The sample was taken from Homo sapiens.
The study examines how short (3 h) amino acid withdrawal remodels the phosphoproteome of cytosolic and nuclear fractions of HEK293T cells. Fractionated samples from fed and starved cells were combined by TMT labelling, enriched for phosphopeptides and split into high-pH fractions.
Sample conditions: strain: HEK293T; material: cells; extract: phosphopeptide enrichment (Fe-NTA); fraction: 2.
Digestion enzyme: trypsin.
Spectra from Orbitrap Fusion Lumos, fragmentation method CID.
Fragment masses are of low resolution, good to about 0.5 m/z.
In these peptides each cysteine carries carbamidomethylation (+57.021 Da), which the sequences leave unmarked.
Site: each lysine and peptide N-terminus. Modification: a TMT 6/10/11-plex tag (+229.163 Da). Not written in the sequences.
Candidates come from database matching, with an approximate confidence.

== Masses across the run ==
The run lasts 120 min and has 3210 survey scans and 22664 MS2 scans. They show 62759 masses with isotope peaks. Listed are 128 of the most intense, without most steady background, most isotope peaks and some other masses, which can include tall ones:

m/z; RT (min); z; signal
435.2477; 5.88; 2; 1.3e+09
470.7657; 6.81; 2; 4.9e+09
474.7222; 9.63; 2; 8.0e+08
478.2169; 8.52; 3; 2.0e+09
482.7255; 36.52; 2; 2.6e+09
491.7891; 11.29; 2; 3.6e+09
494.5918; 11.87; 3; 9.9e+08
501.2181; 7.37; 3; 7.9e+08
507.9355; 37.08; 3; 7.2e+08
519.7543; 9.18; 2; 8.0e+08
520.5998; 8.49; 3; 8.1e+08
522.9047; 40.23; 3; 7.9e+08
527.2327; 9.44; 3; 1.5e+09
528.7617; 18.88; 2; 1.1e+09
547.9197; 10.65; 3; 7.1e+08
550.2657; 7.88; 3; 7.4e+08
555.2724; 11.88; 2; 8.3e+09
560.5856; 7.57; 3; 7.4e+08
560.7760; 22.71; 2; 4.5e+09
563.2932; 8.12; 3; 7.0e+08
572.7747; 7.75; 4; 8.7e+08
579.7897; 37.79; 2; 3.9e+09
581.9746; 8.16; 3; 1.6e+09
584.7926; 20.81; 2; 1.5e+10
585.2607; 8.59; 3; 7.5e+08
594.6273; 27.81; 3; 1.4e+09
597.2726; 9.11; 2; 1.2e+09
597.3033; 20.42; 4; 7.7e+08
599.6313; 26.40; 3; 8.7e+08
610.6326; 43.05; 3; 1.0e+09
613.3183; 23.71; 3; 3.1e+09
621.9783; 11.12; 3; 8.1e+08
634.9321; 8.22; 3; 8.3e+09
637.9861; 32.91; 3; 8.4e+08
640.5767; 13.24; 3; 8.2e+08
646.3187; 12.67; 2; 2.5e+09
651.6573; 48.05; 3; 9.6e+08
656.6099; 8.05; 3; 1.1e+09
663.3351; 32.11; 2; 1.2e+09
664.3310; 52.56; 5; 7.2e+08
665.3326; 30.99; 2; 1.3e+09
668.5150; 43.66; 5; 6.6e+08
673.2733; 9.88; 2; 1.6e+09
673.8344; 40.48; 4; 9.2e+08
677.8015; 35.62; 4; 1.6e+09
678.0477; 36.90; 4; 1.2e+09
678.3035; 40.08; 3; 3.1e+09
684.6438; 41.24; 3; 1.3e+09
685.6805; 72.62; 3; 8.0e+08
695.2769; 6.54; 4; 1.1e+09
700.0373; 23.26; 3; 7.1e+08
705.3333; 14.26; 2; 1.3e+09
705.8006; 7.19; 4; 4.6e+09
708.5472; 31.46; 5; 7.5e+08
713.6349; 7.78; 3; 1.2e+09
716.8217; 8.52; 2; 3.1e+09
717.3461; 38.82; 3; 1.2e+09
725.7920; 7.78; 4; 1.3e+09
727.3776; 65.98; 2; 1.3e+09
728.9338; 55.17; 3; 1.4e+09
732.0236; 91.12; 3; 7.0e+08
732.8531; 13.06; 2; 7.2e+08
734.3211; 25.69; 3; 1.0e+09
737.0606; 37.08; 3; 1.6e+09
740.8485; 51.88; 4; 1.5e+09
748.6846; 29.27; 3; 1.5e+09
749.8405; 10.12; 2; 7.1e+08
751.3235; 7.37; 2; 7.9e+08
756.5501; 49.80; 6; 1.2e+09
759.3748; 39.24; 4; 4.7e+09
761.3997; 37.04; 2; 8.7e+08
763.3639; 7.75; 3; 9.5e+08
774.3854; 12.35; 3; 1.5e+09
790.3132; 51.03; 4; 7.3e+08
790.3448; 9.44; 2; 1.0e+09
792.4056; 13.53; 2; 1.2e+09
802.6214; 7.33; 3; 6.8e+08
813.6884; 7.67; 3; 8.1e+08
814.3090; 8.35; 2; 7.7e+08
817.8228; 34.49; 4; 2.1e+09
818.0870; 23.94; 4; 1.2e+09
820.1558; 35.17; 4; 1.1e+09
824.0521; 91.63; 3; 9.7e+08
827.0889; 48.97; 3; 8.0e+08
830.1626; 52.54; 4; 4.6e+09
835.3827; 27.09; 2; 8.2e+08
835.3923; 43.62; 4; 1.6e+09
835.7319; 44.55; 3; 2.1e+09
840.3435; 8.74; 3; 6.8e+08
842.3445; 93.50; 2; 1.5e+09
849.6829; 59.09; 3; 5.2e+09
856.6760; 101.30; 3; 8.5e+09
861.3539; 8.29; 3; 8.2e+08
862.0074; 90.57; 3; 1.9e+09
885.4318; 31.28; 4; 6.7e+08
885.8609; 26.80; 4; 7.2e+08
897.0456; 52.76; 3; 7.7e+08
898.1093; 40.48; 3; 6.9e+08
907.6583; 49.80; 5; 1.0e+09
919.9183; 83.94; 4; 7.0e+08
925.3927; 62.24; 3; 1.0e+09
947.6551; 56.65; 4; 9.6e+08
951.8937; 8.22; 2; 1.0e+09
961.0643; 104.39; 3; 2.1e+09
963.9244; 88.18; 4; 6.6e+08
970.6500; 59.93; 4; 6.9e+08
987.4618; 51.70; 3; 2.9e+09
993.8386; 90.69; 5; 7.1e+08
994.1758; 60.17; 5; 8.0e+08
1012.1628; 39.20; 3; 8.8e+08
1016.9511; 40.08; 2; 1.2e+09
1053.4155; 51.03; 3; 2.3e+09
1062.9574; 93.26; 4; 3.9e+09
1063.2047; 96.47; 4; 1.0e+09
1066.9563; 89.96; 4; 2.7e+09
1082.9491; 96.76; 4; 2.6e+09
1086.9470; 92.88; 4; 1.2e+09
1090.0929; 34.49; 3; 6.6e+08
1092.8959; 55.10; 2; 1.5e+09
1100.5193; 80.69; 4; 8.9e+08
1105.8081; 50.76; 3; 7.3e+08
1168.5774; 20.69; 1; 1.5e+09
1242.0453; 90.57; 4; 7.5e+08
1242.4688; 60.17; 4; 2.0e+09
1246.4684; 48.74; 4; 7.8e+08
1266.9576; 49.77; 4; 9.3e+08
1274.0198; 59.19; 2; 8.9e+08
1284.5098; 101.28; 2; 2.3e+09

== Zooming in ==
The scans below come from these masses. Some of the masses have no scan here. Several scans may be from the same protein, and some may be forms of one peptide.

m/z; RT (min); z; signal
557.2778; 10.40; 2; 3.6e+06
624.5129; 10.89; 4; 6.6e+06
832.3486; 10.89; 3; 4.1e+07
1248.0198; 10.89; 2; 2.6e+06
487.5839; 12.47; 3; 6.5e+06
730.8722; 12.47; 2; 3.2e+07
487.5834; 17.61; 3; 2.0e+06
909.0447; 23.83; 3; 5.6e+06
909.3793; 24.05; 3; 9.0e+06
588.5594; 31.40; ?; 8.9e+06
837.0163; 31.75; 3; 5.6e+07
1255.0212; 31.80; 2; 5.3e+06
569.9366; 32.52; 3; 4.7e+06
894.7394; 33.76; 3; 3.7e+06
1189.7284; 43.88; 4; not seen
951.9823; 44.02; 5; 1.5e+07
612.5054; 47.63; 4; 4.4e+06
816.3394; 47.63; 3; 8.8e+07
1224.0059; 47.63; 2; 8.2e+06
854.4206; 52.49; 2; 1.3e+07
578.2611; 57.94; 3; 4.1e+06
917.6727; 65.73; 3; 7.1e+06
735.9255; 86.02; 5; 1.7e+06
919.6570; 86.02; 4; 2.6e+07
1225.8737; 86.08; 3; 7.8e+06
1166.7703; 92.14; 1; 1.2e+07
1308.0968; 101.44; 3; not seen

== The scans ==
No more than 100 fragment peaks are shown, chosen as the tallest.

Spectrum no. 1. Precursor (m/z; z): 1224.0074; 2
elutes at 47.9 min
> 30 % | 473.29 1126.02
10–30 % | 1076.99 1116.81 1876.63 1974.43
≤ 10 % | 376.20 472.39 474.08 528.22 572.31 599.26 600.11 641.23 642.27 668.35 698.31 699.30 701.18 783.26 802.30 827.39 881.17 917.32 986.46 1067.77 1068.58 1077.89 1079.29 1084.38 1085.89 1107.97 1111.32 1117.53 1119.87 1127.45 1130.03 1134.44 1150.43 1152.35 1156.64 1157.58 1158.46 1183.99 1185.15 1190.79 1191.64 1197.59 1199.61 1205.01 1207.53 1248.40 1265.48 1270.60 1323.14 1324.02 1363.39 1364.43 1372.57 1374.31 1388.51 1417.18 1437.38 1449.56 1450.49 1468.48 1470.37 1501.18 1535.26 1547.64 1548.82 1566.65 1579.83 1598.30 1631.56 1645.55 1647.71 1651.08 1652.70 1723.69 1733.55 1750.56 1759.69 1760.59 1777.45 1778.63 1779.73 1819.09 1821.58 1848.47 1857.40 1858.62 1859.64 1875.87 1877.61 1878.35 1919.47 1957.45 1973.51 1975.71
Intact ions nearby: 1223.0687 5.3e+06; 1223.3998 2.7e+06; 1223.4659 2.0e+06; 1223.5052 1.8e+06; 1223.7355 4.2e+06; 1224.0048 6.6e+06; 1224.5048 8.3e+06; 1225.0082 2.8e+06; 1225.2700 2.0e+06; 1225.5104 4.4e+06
Possible peptides:
1. NAIAS[Phospho]DS[Phospho]EADS[Phospho]DTEVPK (0.98)
Peaks accounted for: 376.20 y1 | 473.29 y2 | 572.31 y3 | 802.30 y5 | 1084.38 y7 | 1199.61 y8 | 1566.65 y11 | 528.22 b3 | 599.26 b4 | 881.17 b6 | 1363.39 b10 | 1974.43 b15 | 986.46 y7-98 | 1468.48 y11-98 | 1750.56 y13-98 | 1821.58 y14-98 | 668.35 b5-98 | 783.26 b6-98 | 1079.29 b8-98 | 1150.43 b9-98 | 1265.48 b10-98 | 1547.64 b12-98 | 1777.45 b14-98 | 1858.62 b14-17 | 1876.63 b15-98 | 600.11 b4 13C | 1364.43 b10 13C | 1548.82 b12-98 13C | 1859.64 b14-17 13C | 1877.61 b15-98 13C

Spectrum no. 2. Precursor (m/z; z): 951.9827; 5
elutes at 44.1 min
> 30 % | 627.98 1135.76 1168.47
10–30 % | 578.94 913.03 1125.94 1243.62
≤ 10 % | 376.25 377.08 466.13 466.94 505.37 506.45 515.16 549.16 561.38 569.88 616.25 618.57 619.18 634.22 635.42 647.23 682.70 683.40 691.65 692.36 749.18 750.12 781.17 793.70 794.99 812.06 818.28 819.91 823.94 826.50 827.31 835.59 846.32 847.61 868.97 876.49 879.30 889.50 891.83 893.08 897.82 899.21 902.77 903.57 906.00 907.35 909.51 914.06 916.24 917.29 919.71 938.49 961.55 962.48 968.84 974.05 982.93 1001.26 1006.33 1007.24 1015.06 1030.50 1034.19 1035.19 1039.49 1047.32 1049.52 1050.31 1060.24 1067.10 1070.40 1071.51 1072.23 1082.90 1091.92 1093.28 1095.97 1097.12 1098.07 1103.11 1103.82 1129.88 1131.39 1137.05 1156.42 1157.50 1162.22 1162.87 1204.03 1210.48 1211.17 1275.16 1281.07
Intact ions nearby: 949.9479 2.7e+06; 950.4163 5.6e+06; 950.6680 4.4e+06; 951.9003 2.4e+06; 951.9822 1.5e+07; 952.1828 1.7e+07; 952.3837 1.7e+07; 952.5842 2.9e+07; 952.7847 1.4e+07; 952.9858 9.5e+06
Possible peptides:
1. ANS[Phospho]DDERPVAS[Phospho]DNDDEKQNS[Phospho]DDEEQPQLS[Phospho]DEEK (0.90)
Peaks accounted for: 376.25 y1 | 505.37 y2 | 634.22 y3 | 749.18 y4 | 916.24 y5 | 627.98 y8(2+) | 1039.49 b22(3+) | 1168.47 b25(3+) | 818.28 y5-98 | 1156.42 y8-98 | 578.94 y8-98(2+) | 889.50 b14-98(2+) | 1135.76 b25-98(3+) | 377.08 y1 13C | 506.45 y2 13C | 917.29 y5 13C

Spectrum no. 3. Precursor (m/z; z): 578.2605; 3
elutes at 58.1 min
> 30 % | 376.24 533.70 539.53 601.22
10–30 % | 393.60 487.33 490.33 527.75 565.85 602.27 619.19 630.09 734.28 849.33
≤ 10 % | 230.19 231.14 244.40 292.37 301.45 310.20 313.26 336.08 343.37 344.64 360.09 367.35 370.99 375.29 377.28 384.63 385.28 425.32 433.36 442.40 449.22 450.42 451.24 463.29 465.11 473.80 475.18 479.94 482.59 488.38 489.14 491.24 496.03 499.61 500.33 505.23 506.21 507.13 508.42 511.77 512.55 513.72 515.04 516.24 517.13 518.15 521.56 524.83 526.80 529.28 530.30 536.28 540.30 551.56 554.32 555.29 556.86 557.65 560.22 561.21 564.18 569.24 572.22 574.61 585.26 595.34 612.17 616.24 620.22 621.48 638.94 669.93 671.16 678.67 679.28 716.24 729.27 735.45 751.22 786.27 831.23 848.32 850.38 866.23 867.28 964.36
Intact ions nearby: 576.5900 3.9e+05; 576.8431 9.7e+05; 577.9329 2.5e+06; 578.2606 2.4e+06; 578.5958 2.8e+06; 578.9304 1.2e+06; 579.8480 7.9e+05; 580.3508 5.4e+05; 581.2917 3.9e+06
Possible peptides:
1. GSLDS[Phospho]DNDDEK (0.85)
2. GS[Phospho]LDSDNDDEK (0.15)
Same sequence; the site is what is uncertain.
Peaks accounted for (top candidate): 376.24 y1 | 505.23 y2 | 849.33 y5 | 964.36 y6 | 487.33 b3 | 442.40 b6(2+) | 499.61 b7(2+) | 517.13 y7-98(2+) | 336.08 b5-98(2+) | 786.27 b6-98 | 393.60 b6-98(2+) | 565.85 b9-98(2+) | 630.09 b10-98(2+) | 377.28 y1 13C | 488.38 b3 13C | 506.21 y2 13C | 850.38 y5 13C

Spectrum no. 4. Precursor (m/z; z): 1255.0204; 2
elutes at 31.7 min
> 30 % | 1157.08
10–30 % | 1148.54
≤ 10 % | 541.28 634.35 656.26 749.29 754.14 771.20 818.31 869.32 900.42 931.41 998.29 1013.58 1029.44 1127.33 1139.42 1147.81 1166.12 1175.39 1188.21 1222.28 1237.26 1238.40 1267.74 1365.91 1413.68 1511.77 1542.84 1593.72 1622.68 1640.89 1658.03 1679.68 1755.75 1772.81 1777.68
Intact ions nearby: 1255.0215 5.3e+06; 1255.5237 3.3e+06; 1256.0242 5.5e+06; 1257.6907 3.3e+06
Possible peptides:
1. QNS[Phospho]DDEEQPQLS[Phospho]DEEK (0.99)
Peaks accounted for: 634.35 y3 | 754.14 b4 | 869.32 b5 | 1127.33 b7 | 818.31 y5-98 | 931.41 y6-98 | 1139.42 y7-18 | 1413.68 y10-98 | 1542.84 y11-98 | 1772.81 y13-98 | 541.28 b3-98 | 656.26 b4-98 | 771.20 b5-98 | 900.42 b6-98 | 1777.68 b13-98

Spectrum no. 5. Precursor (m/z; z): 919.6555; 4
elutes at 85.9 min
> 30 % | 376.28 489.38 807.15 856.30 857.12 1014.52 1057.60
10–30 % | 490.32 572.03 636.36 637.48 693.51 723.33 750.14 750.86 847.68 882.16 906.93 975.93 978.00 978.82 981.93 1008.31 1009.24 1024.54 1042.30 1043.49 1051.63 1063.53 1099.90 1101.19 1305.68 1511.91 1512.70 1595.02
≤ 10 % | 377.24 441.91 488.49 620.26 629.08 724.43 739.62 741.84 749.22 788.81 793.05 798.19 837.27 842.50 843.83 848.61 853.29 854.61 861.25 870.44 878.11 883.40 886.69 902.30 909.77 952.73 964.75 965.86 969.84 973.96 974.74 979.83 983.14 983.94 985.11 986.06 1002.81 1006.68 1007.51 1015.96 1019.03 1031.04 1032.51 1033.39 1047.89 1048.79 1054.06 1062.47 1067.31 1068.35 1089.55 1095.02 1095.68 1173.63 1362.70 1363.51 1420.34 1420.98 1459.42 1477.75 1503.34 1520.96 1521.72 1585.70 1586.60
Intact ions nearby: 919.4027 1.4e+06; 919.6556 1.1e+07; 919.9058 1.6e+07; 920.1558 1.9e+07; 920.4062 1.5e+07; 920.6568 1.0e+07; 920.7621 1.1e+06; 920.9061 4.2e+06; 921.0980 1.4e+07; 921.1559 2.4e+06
Possible peptides:
1. EGHSLEMENENLVENGADS[Phospho]DEDDNSFLK (0.95)
Peaks accounted for: 376.28 y1 | 489.38 y2 | 636.36 y3 | 723.33 y4 | 861.25 y13(2+) | 1032.51 y16(2+) | 572.03 b8(2+) | 693.51 b10(2+) | 807.15 b12(2+) | 856.30 b13(2+) | 978.00 b15(2+) | 1006.68 b16(2+) | 1042.30 b17(2+) | 1099.90 b18(2+) | 1362.70 b22(2+) | 1520.96 b25(2+) | 1511.91 b25-18(2+) or b25-17(2+) | 490.32 y2 13C | 637.48 y3 13C | 724.43 y4 13C

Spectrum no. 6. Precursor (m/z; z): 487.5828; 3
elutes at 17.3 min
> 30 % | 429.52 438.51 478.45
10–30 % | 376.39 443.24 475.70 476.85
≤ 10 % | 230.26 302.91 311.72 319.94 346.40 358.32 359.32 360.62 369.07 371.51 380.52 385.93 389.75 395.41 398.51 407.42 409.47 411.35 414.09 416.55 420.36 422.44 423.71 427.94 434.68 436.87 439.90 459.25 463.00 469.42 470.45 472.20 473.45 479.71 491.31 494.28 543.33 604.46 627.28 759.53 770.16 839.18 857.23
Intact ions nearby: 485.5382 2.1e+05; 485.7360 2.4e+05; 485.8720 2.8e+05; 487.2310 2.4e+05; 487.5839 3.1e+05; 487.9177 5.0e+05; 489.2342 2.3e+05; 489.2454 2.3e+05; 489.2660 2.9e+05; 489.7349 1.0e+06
Possible peptides:
1. SAS[Phospho]QSSLDK (0.55)
2. S[Phospho]ASQSSLDK (0.15)
3. SASQS[Phospho]SLDK (0.10)
Same sequence; the site is what is uncertain.
Peaks accounted for (top candidate): 376.39 y1 | 491.31 y2 | 604.46 y3 | 302.91 y3(2+) | 389.75 y5(2+) | 385.93 b5(2+) | 429.52 b6(2+) | 543.33 b8(2+) | 759.53 b6-98 | 420.36 b6-18(2+) | 436.87 b7-98(2+) | 476.85 b7-18(2+) | 494.28 b8-98(2+)

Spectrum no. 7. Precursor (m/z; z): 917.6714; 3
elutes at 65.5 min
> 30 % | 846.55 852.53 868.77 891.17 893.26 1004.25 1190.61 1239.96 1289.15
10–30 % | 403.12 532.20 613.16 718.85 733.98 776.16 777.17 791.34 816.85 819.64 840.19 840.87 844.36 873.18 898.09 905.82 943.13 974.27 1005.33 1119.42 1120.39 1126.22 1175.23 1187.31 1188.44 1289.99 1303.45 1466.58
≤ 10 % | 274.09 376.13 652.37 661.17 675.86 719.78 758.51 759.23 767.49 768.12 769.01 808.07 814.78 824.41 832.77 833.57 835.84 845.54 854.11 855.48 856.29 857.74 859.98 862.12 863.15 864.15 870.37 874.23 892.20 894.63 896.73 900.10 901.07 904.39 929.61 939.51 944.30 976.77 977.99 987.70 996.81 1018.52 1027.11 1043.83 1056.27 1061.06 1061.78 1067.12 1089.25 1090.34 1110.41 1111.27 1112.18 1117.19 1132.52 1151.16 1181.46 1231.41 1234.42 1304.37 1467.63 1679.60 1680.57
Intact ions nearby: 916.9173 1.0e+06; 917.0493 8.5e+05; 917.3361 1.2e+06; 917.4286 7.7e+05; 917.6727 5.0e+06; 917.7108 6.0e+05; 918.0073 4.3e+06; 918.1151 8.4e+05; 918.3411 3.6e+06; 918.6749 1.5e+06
Possible peptides:
1. GYYYDLDDS[Phospho]YDES[Phospho]DEEEVR (0.99)
Peaks accounted for: 274.09 y2 | 403.12 y3 | 532.20 y4 | 661.17 y5 | 943.13 y7 | 1187.31 y9 | 675.86 y10(2+) | 816.85 y12(2+) | 1151.16 y17(2+) | 613.16 b3 | 891.17 b5 | 1004.25 b6 | 1119.42 b7 | 1234.42 b8 | 1679.60 b11 | 840.19 b11(2+) | 1110.41 b15(2+) | 1175.23 b16(2+) | 1289.15 b18(2+) | 974.27 y8-98 | 1089.25 y9-98 | 873.18 b5-18 | 1303.45 b9-98 | 652.37 b9-98(2+) | 1466.58 b10-98 | 733.98 b10-98(2+) | 791.34 b11-98(2+) | 996.81 b14-98(2+) | 1126.22 b16-98(2+) | 1190.61 b17-98(2+) | 776.16 y6 or b4 | 892.20 b5 13C | 944.30 y7 13C | 1005.33 b6 13C | 1090.34 y9-98 13C | 1120.39 b7 13C | 1188.44 y9 13C | 1304.37 b9-98 13C | 1467.63 b10-98 13C | 1680.57 b11 13C

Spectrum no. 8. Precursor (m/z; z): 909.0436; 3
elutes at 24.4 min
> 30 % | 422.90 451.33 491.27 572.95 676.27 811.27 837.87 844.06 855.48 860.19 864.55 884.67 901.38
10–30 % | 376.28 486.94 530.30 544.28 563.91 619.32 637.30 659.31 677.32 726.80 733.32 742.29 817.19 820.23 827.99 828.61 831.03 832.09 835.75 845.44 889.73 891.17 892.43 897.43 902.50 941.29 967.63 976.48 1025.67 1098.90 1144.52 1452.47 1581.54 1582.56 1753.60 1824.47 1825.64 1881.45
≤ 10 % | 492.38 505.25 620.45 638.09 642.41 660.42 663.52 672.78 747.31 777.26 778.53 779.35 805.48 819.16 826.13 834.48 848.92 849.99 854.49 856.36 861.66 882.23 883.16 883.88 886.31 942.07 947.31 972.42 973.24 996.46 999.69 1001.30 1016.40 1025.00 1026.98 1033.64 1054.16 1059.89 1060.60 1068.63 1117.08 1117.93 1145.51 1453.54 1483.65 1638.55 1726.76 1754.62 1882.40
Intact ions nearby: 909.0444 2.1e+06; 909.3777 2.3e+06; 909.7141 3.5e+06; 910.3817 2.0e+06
Possible peptides:
1. NSVEGDS[Phospho]TS[Phospho]DAEGDAGPAGQDK (0.55)
2. NSVEGDST[Phospho]S[Phospho]DAEGDAGPAGQDK (0.20)
3. NSVEGDS[Phospho]T[Phospho]SDAEGDAGPAGQDK (0.15)
Same sequence; the site is what is uncertain.
Peaks accounted for (top candidate): 376.28 y1 | 491.27 y2 | 619.32 y3 | 676.27 y4 | 747.31 y5 | 422.90 y6(2+) | 901.38 y7 | 451.33 y7(2+) | 972.42 y8 | 486.94 y8(2+) | 544.28 y9(2+) | 1144.52 y10 | 572.95 y10(2+) | 637.30 y11(2+) | 672.78 y12(2+) | 864.55 y15(2+) | 530.30 b3 | 659.31 b4 | 1452.47 b11 | 726.80 b11(2+) | 1581.54 b12 | 1638.55 b13 | 820.23 b13(2+) | 1753.60 b14 | 1824.47 b15 | 1054.16 b19(2+) | 1117.93 b20(2+) | 855.48 y15-18(2+) | 996.46 y17-18(2+) | 1025.00 y18-18(2+) | 1001.30 b8-98 | 1483.65 b12-98 | 742.29 b12-98(2+) | 828.61 b14-98(2+) | 1726.76 b15-98 | 892.43 b16-98(2+) | 976.48 b18-98(2+) | 1016.40 b18-18(2+) | 941.29 b16(2+) or b17-98(2+) | 1098.90 y19(2+) or y20-98(2+) | 492.38 y2 13C | 620.45 y3 13C | 660.42 b4 13C | 677.32 y4 13C | 902.50 y7 13C | 973.24 y8 13C | 1145.51 y10 13C | 1453.54 b11 13C | 1582.56 b12 13C | 1754.62 b14 13C

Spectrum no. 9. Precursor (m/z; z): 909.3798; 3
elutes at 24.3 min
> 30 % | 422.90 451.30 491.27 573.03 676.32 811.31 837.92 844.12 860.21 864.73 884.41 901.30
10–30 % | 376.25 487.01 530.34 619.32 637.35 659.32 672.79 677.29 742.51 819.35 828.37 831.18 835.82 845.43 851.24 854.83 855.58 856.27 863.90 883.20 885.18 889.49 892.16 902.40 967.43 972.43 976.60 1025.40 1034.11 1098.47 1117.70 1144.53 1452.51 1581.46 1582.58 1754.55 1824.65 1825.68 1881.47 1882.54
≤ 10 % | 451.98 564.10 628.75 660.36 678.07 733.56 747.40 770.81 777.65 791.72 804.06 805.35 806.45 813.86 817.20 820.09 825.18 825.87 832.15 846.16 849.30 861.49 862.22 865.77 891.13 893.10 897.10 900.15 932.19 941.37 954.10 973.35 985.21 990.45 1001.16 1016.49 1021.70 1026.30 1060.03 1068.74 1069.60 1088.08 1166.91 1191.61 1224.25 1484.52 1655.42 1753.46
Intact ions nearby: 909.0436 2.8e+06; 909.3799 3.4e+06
Possible peptides:
1. NSVEGDS[Phospho]TS[Phospho]DAEGDAGPAGQDK picked at isotope +1 (0.60)
2. NSVEGDST[Phospho]S[Phospho]DAEGDAGPAGQDK picked at isotope +1 (0.20)
3. NSVEGDS[Phospho]T[Phospho]SDAEGDAGPAGQDK picked at isotope +1 (0.15)
Same sequence; the site is what is uncertain.
Peaks accounted for (top candidate): 376.25 y1 | 491.27 y2 | 619.32 y3 | 676.32 y4 | 747.40 y5 | 422.90 y6(2+) | 901.30 y7 | 451.30 y7(2+) | 972.43 y8 | 487.01 y8(2+) | 1144.53 y10 | 573.03 y10(2+) | 637.35 y11(2+) | 672.79 y12(2+) | 813.86 y14(2+) | 864.73 y15(2+) | 1034.11 y18(2+) | 1098.47 y19(2+) | 1191.61 y21(2+) | 530.34 b3 | 659.32 b4 | 1452.51 b11 | 1581.46 b12 | 791.72 b12(2+) | 1753.46 b14 | 1824.65 b15 | 1881.47 b16 | 884.41 y7-17 | 742.51 b12-98(2+) | 770.81 b13-98(2+) | 828.37 b14-98(2+) | 863.90 b15-98(2+) | 892.16 b16-98(2+) | 976.60 b18-98(2+) | 1016.49 b18-18(2+) | 1068.74 b20-98(2+) | 660.36 b4 13C | 677.29 y4 13C | 902.40 y7 13C | 973.35 y8 13C | 1582.58 b12 13C | 1825.68 b15 13C | 1882.54 b16 13C

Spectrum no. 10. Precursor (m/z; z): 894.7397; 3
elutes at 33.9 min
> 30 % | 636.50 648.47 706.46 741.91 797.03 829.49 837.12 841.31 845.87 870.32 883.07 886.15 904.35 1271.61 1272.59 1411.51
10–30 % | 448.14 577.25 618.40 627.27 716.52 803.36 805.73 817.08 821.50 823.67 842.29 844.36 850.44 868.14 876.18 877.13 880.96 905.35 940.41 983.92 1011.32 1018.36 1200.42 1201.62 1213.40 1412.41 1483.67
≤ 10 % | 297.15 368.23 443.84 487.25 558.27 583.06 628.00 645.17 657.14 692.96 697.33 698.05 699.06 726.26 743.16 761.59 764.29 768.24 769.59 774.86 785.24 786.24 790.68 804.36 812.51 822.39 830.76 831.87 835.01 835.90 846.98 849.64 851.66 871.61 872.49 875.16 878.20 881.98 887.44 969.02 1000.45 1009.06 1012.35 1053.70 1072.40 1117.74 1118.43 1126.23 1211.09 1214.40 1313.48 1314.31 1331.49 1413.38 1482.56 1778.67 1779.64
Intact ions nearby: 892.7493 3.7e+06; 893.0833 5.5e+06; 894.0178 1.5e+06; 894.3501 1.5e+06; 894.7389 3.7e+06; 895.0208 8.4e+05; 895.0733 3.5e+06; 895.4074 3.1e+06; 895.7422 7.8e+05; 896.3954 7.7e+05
Possible peptides:
1. DAAASASTPAQAPTSDS[Phospho]PVAEDASR (0.90)
Peaks accounted for: 448.14 y4 | 577.25 y5 | 844.36 y8 | 1011.32 y9 | 1213.40 y11 | 1411.51 y13 | 706.46 y13(2+) | 1482.56 y14 | 741.91 y14(2+) | 805.73 y15(2+) | 841.31 y16(2+) | 1778.67 y17 | 940.41 y18(2+) | 983.92 y19(2+) | 487.25 b3 | 558.27 b4 | 645.17 b5 | 803.36 b7 | 904.35 b8 | 1072.40 b10 | 1200.42 b11 | 1271.61 b12 | 636.50 b12(2+) | 1018.36 b19(2+) | 1211.09 b23(2+) | 1313.48 y13-98 | 697.33 y13-18(2+) | 692.96 y14-98(2+) | 880.96 y17-18(2+) | 1009.06 b19-18(2+) | 627.27 b5-18 or b12-18(2+) | 804.36 b7 13C | 905.35 b8 13C | 1012.35 y9 13C | 1214.40 y11 13C | 1272.59 b12 13C | 1314.31 y13-98 13C | 1412.41 y13 13C | 1779.64 y17 13C

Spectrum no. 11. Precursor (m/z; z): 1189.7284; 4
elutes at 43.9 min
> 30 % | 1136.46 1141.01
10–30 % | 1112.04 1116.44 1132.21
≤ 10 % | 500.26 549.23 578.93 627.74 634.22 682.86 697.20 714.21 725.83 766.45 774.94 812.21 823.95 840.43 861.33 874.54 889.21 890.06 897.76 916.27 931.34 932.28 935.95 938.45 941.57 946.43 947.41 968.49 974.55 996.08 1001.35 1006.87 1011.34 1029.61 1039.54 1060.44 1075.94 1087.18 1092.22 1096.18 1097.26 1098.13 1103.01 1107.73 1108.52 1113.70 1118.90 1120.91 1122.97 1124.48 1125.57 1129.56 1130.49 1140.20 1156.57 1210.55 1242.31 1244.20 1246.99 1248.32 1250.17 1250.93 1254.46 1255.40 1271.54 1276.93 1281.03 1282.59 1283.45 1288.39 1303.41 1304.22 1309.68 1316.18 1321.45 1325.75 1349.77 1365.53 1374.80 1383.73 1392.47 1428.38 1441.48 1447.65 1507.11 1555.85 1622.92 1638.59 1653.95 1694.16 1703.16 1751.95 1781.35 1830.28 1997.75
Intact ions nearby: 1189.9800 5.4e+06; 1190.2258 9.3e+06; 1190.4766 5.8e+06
Possible peptides:
1. ANS[Phospho]DDERPVAS[Phospho]DNDDEKQNS[Phospho]DDEEQPQLS[Phospho]DEEK (0.90)
Peaks accounted for: 634.22 y3 | 1254.46 y8 | 627.74 y8(2+) | 935.95 y13(2+) | 1555.85 y21(2+) | 812.21 b5 | 1097.26 b7 | 938.45 b14(2+) | 1060.44 b16(2+) | 931.34 y6-98 | 1156.57 y8-98 | 1132.21 y16-17(2+) | 1781.35 y26-98(2+) | 714.21 b5-98 | 774.94 b12-98(2+) | 968.49 b21-98(3+) | 1006.87 b22-98(3+) | 1703.16 b25-98(2+) | 1098.13 b7 13C | 1255.40 y8 13C

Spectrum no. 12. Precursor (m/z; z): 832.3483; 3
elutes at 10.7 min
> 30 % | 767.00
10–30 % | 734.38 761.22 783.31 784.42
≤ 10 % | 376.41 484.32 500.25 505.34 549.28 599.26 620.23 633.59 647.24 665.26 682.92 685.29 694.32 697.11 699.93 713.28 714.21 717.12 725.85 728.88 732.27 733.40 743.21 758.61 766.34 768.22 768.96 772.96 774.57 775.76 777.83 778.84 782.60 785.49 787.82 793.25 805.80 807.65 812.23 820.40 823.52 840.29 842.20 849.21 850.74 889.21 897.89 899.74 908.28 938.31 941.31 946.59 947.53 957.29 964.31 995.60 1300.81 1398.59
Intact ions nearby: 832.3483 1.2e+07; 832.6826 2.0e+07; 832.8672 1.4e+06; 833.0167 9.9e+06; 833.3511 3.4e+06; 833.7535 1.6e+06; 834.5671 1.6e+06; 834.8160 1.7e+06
Possible peptides:
1. ANS[Phospho]DDERPVAS[Phospho]DNDDEK (0.99)
Peaks accounted for: 505.34 y2 | 620.23 y3 | 849.21 y5 | 697.11 b4 | 812.23 b5 | 766.34 b11(2+) | 728.88 y11-98(2+) | 850.74 y13-98(2+) | 714.21 b5-98 | 500.25 b7-98(2+) | 774.57 b12-98(2+) | 889.21 b14-98(2+)

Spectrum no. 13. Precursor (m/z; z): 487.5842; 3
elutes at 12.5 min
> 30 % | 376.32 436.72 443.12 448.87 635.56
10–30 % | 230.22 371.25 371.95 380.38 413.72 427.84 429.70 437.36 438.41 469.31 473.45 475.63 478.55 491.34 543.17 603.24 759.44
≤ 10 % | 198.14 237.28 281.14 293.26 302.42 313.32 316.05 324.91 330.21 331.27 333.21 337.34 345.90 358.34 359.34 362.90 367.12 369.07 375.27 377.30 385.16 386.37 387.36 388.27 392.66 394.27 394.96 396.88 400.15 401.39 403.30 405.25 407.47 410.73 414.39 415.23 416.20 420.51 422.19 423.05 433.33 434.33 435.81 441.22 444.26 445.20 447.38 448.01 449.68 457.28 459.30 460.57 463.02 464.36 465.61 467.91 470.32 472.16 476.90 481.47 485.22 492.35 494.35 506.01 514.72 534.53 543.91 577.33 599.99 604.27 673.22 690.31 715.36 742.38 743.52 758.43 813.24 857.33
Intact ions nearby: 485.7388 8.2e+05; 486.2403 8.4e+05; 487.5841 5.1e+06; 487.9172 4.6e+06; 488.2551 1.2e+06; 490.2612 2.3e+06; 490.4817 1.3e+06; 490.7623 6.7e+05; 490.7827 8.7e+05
Possible peptides:
1. SASQSS[Phospho]LDK (0.98)
Peaks accounted for: 376.32 y1 | 491.34 y2 | 386.37 y4(2+) | 388.27 b2 | 603.24 b4 | 690.31 b5 | 543.17 b8(2+) | 473.45 y2-18 | 457.28 b3-18 | 759.44 b6-98 | 380.38 b6-98(2+) | 436.72 b7-98(2+) | 447.38 a3 | 377.30 y1 13C | 492.35 y2 13C

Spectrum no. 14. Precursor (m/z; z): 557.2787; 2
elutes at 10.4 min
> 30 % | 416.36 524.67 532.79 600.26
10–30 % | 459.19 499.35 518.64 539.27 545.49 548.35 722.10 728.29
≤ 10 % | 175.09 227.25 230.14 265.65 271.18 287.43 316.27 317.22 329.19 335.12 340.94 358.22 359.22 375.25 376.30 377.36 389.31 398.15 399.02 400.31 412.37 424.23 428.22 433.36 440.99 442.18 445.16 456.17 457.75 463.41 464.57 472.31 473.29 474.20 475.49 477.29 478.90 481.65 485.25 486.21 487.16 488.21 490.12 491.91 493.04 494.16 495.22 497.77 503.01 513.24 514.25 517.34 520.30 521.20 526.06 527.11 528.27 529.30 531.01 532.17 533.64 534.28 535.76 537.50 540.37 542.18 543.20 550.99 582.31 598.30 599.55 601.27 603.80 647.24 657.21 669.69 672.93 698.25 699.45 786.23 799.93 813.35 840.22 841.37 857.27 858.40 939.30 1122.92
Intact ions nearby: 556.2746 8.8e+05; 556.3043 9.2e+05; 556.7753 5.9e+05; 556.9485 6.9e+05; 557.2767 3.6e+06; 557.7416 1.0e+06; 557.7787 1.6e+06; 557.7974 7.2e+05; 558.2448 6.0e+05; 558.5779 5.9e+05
Possible peptides: none found

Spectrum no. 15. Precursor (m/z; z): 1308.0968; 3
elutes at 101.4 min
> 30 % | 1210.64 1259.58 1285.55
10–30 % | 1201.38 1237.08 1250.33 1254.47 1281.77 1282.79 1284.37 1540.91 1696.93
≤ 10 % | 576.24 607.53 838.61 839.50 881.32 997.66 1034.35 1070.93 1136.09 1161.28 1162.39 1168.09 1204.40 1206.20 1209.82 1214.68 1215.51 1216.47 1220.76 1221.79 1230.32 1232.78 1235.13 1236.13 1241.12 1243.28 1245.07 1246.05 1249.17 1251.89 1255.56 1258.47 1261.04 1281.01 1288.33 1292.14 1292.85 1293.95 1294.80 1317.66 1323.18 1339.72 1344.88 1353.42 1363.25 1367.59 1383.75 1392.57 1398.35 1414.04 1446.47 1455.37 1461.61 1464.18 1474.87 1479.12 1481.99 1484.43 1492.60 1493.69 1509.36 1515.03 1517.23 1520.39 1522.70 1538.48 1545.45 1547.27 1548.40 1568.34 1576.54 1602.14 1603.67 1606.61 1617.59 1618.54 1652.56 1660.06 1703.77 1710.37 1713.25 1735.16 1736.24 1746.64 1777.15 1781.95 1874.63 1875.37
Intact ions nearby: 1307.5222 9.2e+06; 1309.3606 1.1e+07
Possible peptides: unidentified

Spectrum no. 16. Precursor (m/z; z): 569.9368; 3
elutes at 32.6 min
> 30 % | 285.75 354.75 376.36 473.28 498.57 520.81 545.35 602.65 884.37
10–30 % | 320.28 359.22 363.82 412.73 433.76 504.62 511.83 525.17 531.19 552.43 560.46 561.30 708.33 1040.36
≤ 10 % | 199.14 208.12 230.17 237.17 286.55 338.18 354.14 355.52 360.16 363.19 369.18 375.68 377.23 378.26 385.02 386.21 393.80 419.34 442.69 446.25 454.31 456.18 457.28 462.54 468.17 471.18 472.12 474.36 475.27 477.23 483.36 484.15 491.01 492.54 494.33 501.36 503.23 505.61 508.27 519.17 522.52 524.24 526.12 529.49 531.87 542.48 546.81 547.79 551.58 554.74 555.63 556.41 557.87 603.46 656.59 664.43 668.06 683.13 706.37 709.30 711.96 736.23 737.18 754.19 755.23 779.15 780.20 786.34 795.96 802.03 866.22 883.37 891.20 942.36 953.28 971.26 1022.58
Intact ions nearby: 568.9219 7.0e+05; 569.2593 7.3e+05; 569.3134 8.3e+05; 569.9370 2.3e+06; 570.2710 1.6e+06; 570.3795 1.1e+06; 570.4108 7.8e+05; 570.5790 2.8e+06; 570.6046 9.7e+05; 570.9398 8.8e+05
Possible peptides:
1. AS[Phospho]SLSESS[Phospho]PPK (0.50)
2. ASSLS[Phospho]ESS[Phospho]PPK (0.40)
3. ASS[Phospho]LSESS[Phospho]PPK (0.05)
Same sequence; the site is what is uncertain.
Peaks accounted for (top candidate): 376.36 y1 | 473.28 y2 | 412.73 y5(2+) | 468.17 b2 | 755.23 b5 | 884.37 b6 | 971.26 b7 | 359.22 y1-17 | 552.43 y3-18 | 320.28 y4-98(2+) | 363.82 y5-98(2+) | 511.83 y7-18(2+) | 457.28 b3-98 | 786.34 b6-98 | 433.76 b6-18(2+) | 520.81 y7(2+) or b8-98(2+) | 1040.36 y7 or b8-98 | 377.23 y1 13C | 474.36 y2 13C

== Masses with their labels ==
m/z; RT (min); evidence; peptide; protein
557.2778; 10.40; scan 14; unassigned; -
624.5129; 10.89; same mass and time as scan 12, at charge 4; ANS[Phospho]DDERPVAS[Phospho]DNDDEK; LEO1
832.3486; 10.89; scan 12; ANS[Phospho]DDERPVAS[Phospho]DNDDEK; LEO1
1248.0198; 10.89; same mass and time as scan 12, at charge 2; ANS[Phospho]DDERPVAS[Phospho]DNDDEK; LEO1
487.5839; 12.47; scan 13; SASQSS[Phospho]LDK; SPAG9
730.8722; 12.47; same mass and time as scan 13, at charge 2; SASQSS[Phospho]LDK; SPAG9
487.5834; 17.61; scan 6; SAS[Phospho]QSSLDK (site uncertain); SPAG9
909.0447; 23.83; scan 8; NSVEGDS[Phospho]TS[Phospho]DAEGDAGPAGQDK (site uncertain); TRAF3IP1
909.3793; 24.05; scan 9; NSVEGDS[Phospho]TS[Phospho]DAEGDAGPAGQDK picked at isotope +1 (site uncertain); TRAF3IP1
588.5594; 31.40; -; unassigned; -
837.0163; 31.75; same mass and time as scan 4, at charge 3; QNS[Phospho]DDEEQPQLS[Phospho]DEEK; LEO1
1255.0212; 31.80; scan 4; QNS[Phospho]DDEEQPQLS[Phospho]DEEK; LEO1
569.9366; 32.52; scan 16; AS[Phospho]SLSESS[Phospho]PPK (site uncertain); LIMA1
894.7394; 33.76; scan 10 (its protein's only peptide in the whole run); DAAASASTPAQAPTSDS[Phospho]PVAEDASR; GFER (rests on one peptide)
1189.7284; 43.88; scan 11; ANS[Phospho]DDERPVAS[Phospho]DNDDEKQNS[Phospho]DDEEQPQLS[Phospho]DEEK; LEO1
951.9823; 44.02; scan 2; ANS[Phospho]DDERPVAS[Phospho]DNDDEKQNS[Phospho]DDEEQPQLS[Phospho]DEEK; LEO1
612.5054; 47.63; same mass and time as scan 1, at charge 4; NAIAS[Phospho]DS[Phospho]EADS[Phospho]DTEVPK; LEO1
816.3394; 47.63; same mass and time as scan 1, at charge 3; NAIAS[Phospho]DS[Phospho]EADS[Phospho]DTEVPK; LEO1
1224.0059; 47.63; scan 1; NAIAS[Phospho]DS[Phospho]EADS[Phospho]DTEVPK; LEO1
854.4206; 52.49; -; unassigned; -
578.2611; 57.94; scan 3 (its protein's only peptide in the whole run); GSLDS[Phospho]DNDDEK (site uncertain); SLC4A4 (rests on one peptide)
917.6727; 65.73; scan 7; GYYYDLDDS[Phospho]YDES[Phospho]DEEEVR; GSE1
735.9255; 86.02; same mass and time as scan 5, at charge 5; EGHSLEMENENLVENGADS[Phospho]DEDDNSFLK; LIMA1
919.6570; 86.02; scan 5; EGHSLEMENENLVENGADS[Phospho]DEDDNSFLK; LIMA1
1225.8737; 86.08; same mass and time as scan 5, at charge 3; EGHSLEMENENLVENGADS[Phospho]DEDDNSFLK; LIMA1
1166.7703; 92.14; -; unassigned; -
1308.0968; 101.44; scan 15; unassigned; -

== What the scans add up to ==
- Scans 1, 2, 4, 11 and 12: 4 peptides of RNA polymerase-associated protein LEO1 (LEO1, Q8WVC0). These scans cover residues 210-242 and 290-306 of its 666 residues.
- Scans 5 and 16: 2 peptides of LIM domain and actin-binding protein 1 (LIMA1, Q9UHB6). These scans cover residues 367-377 and 668-695 of its 759 residues.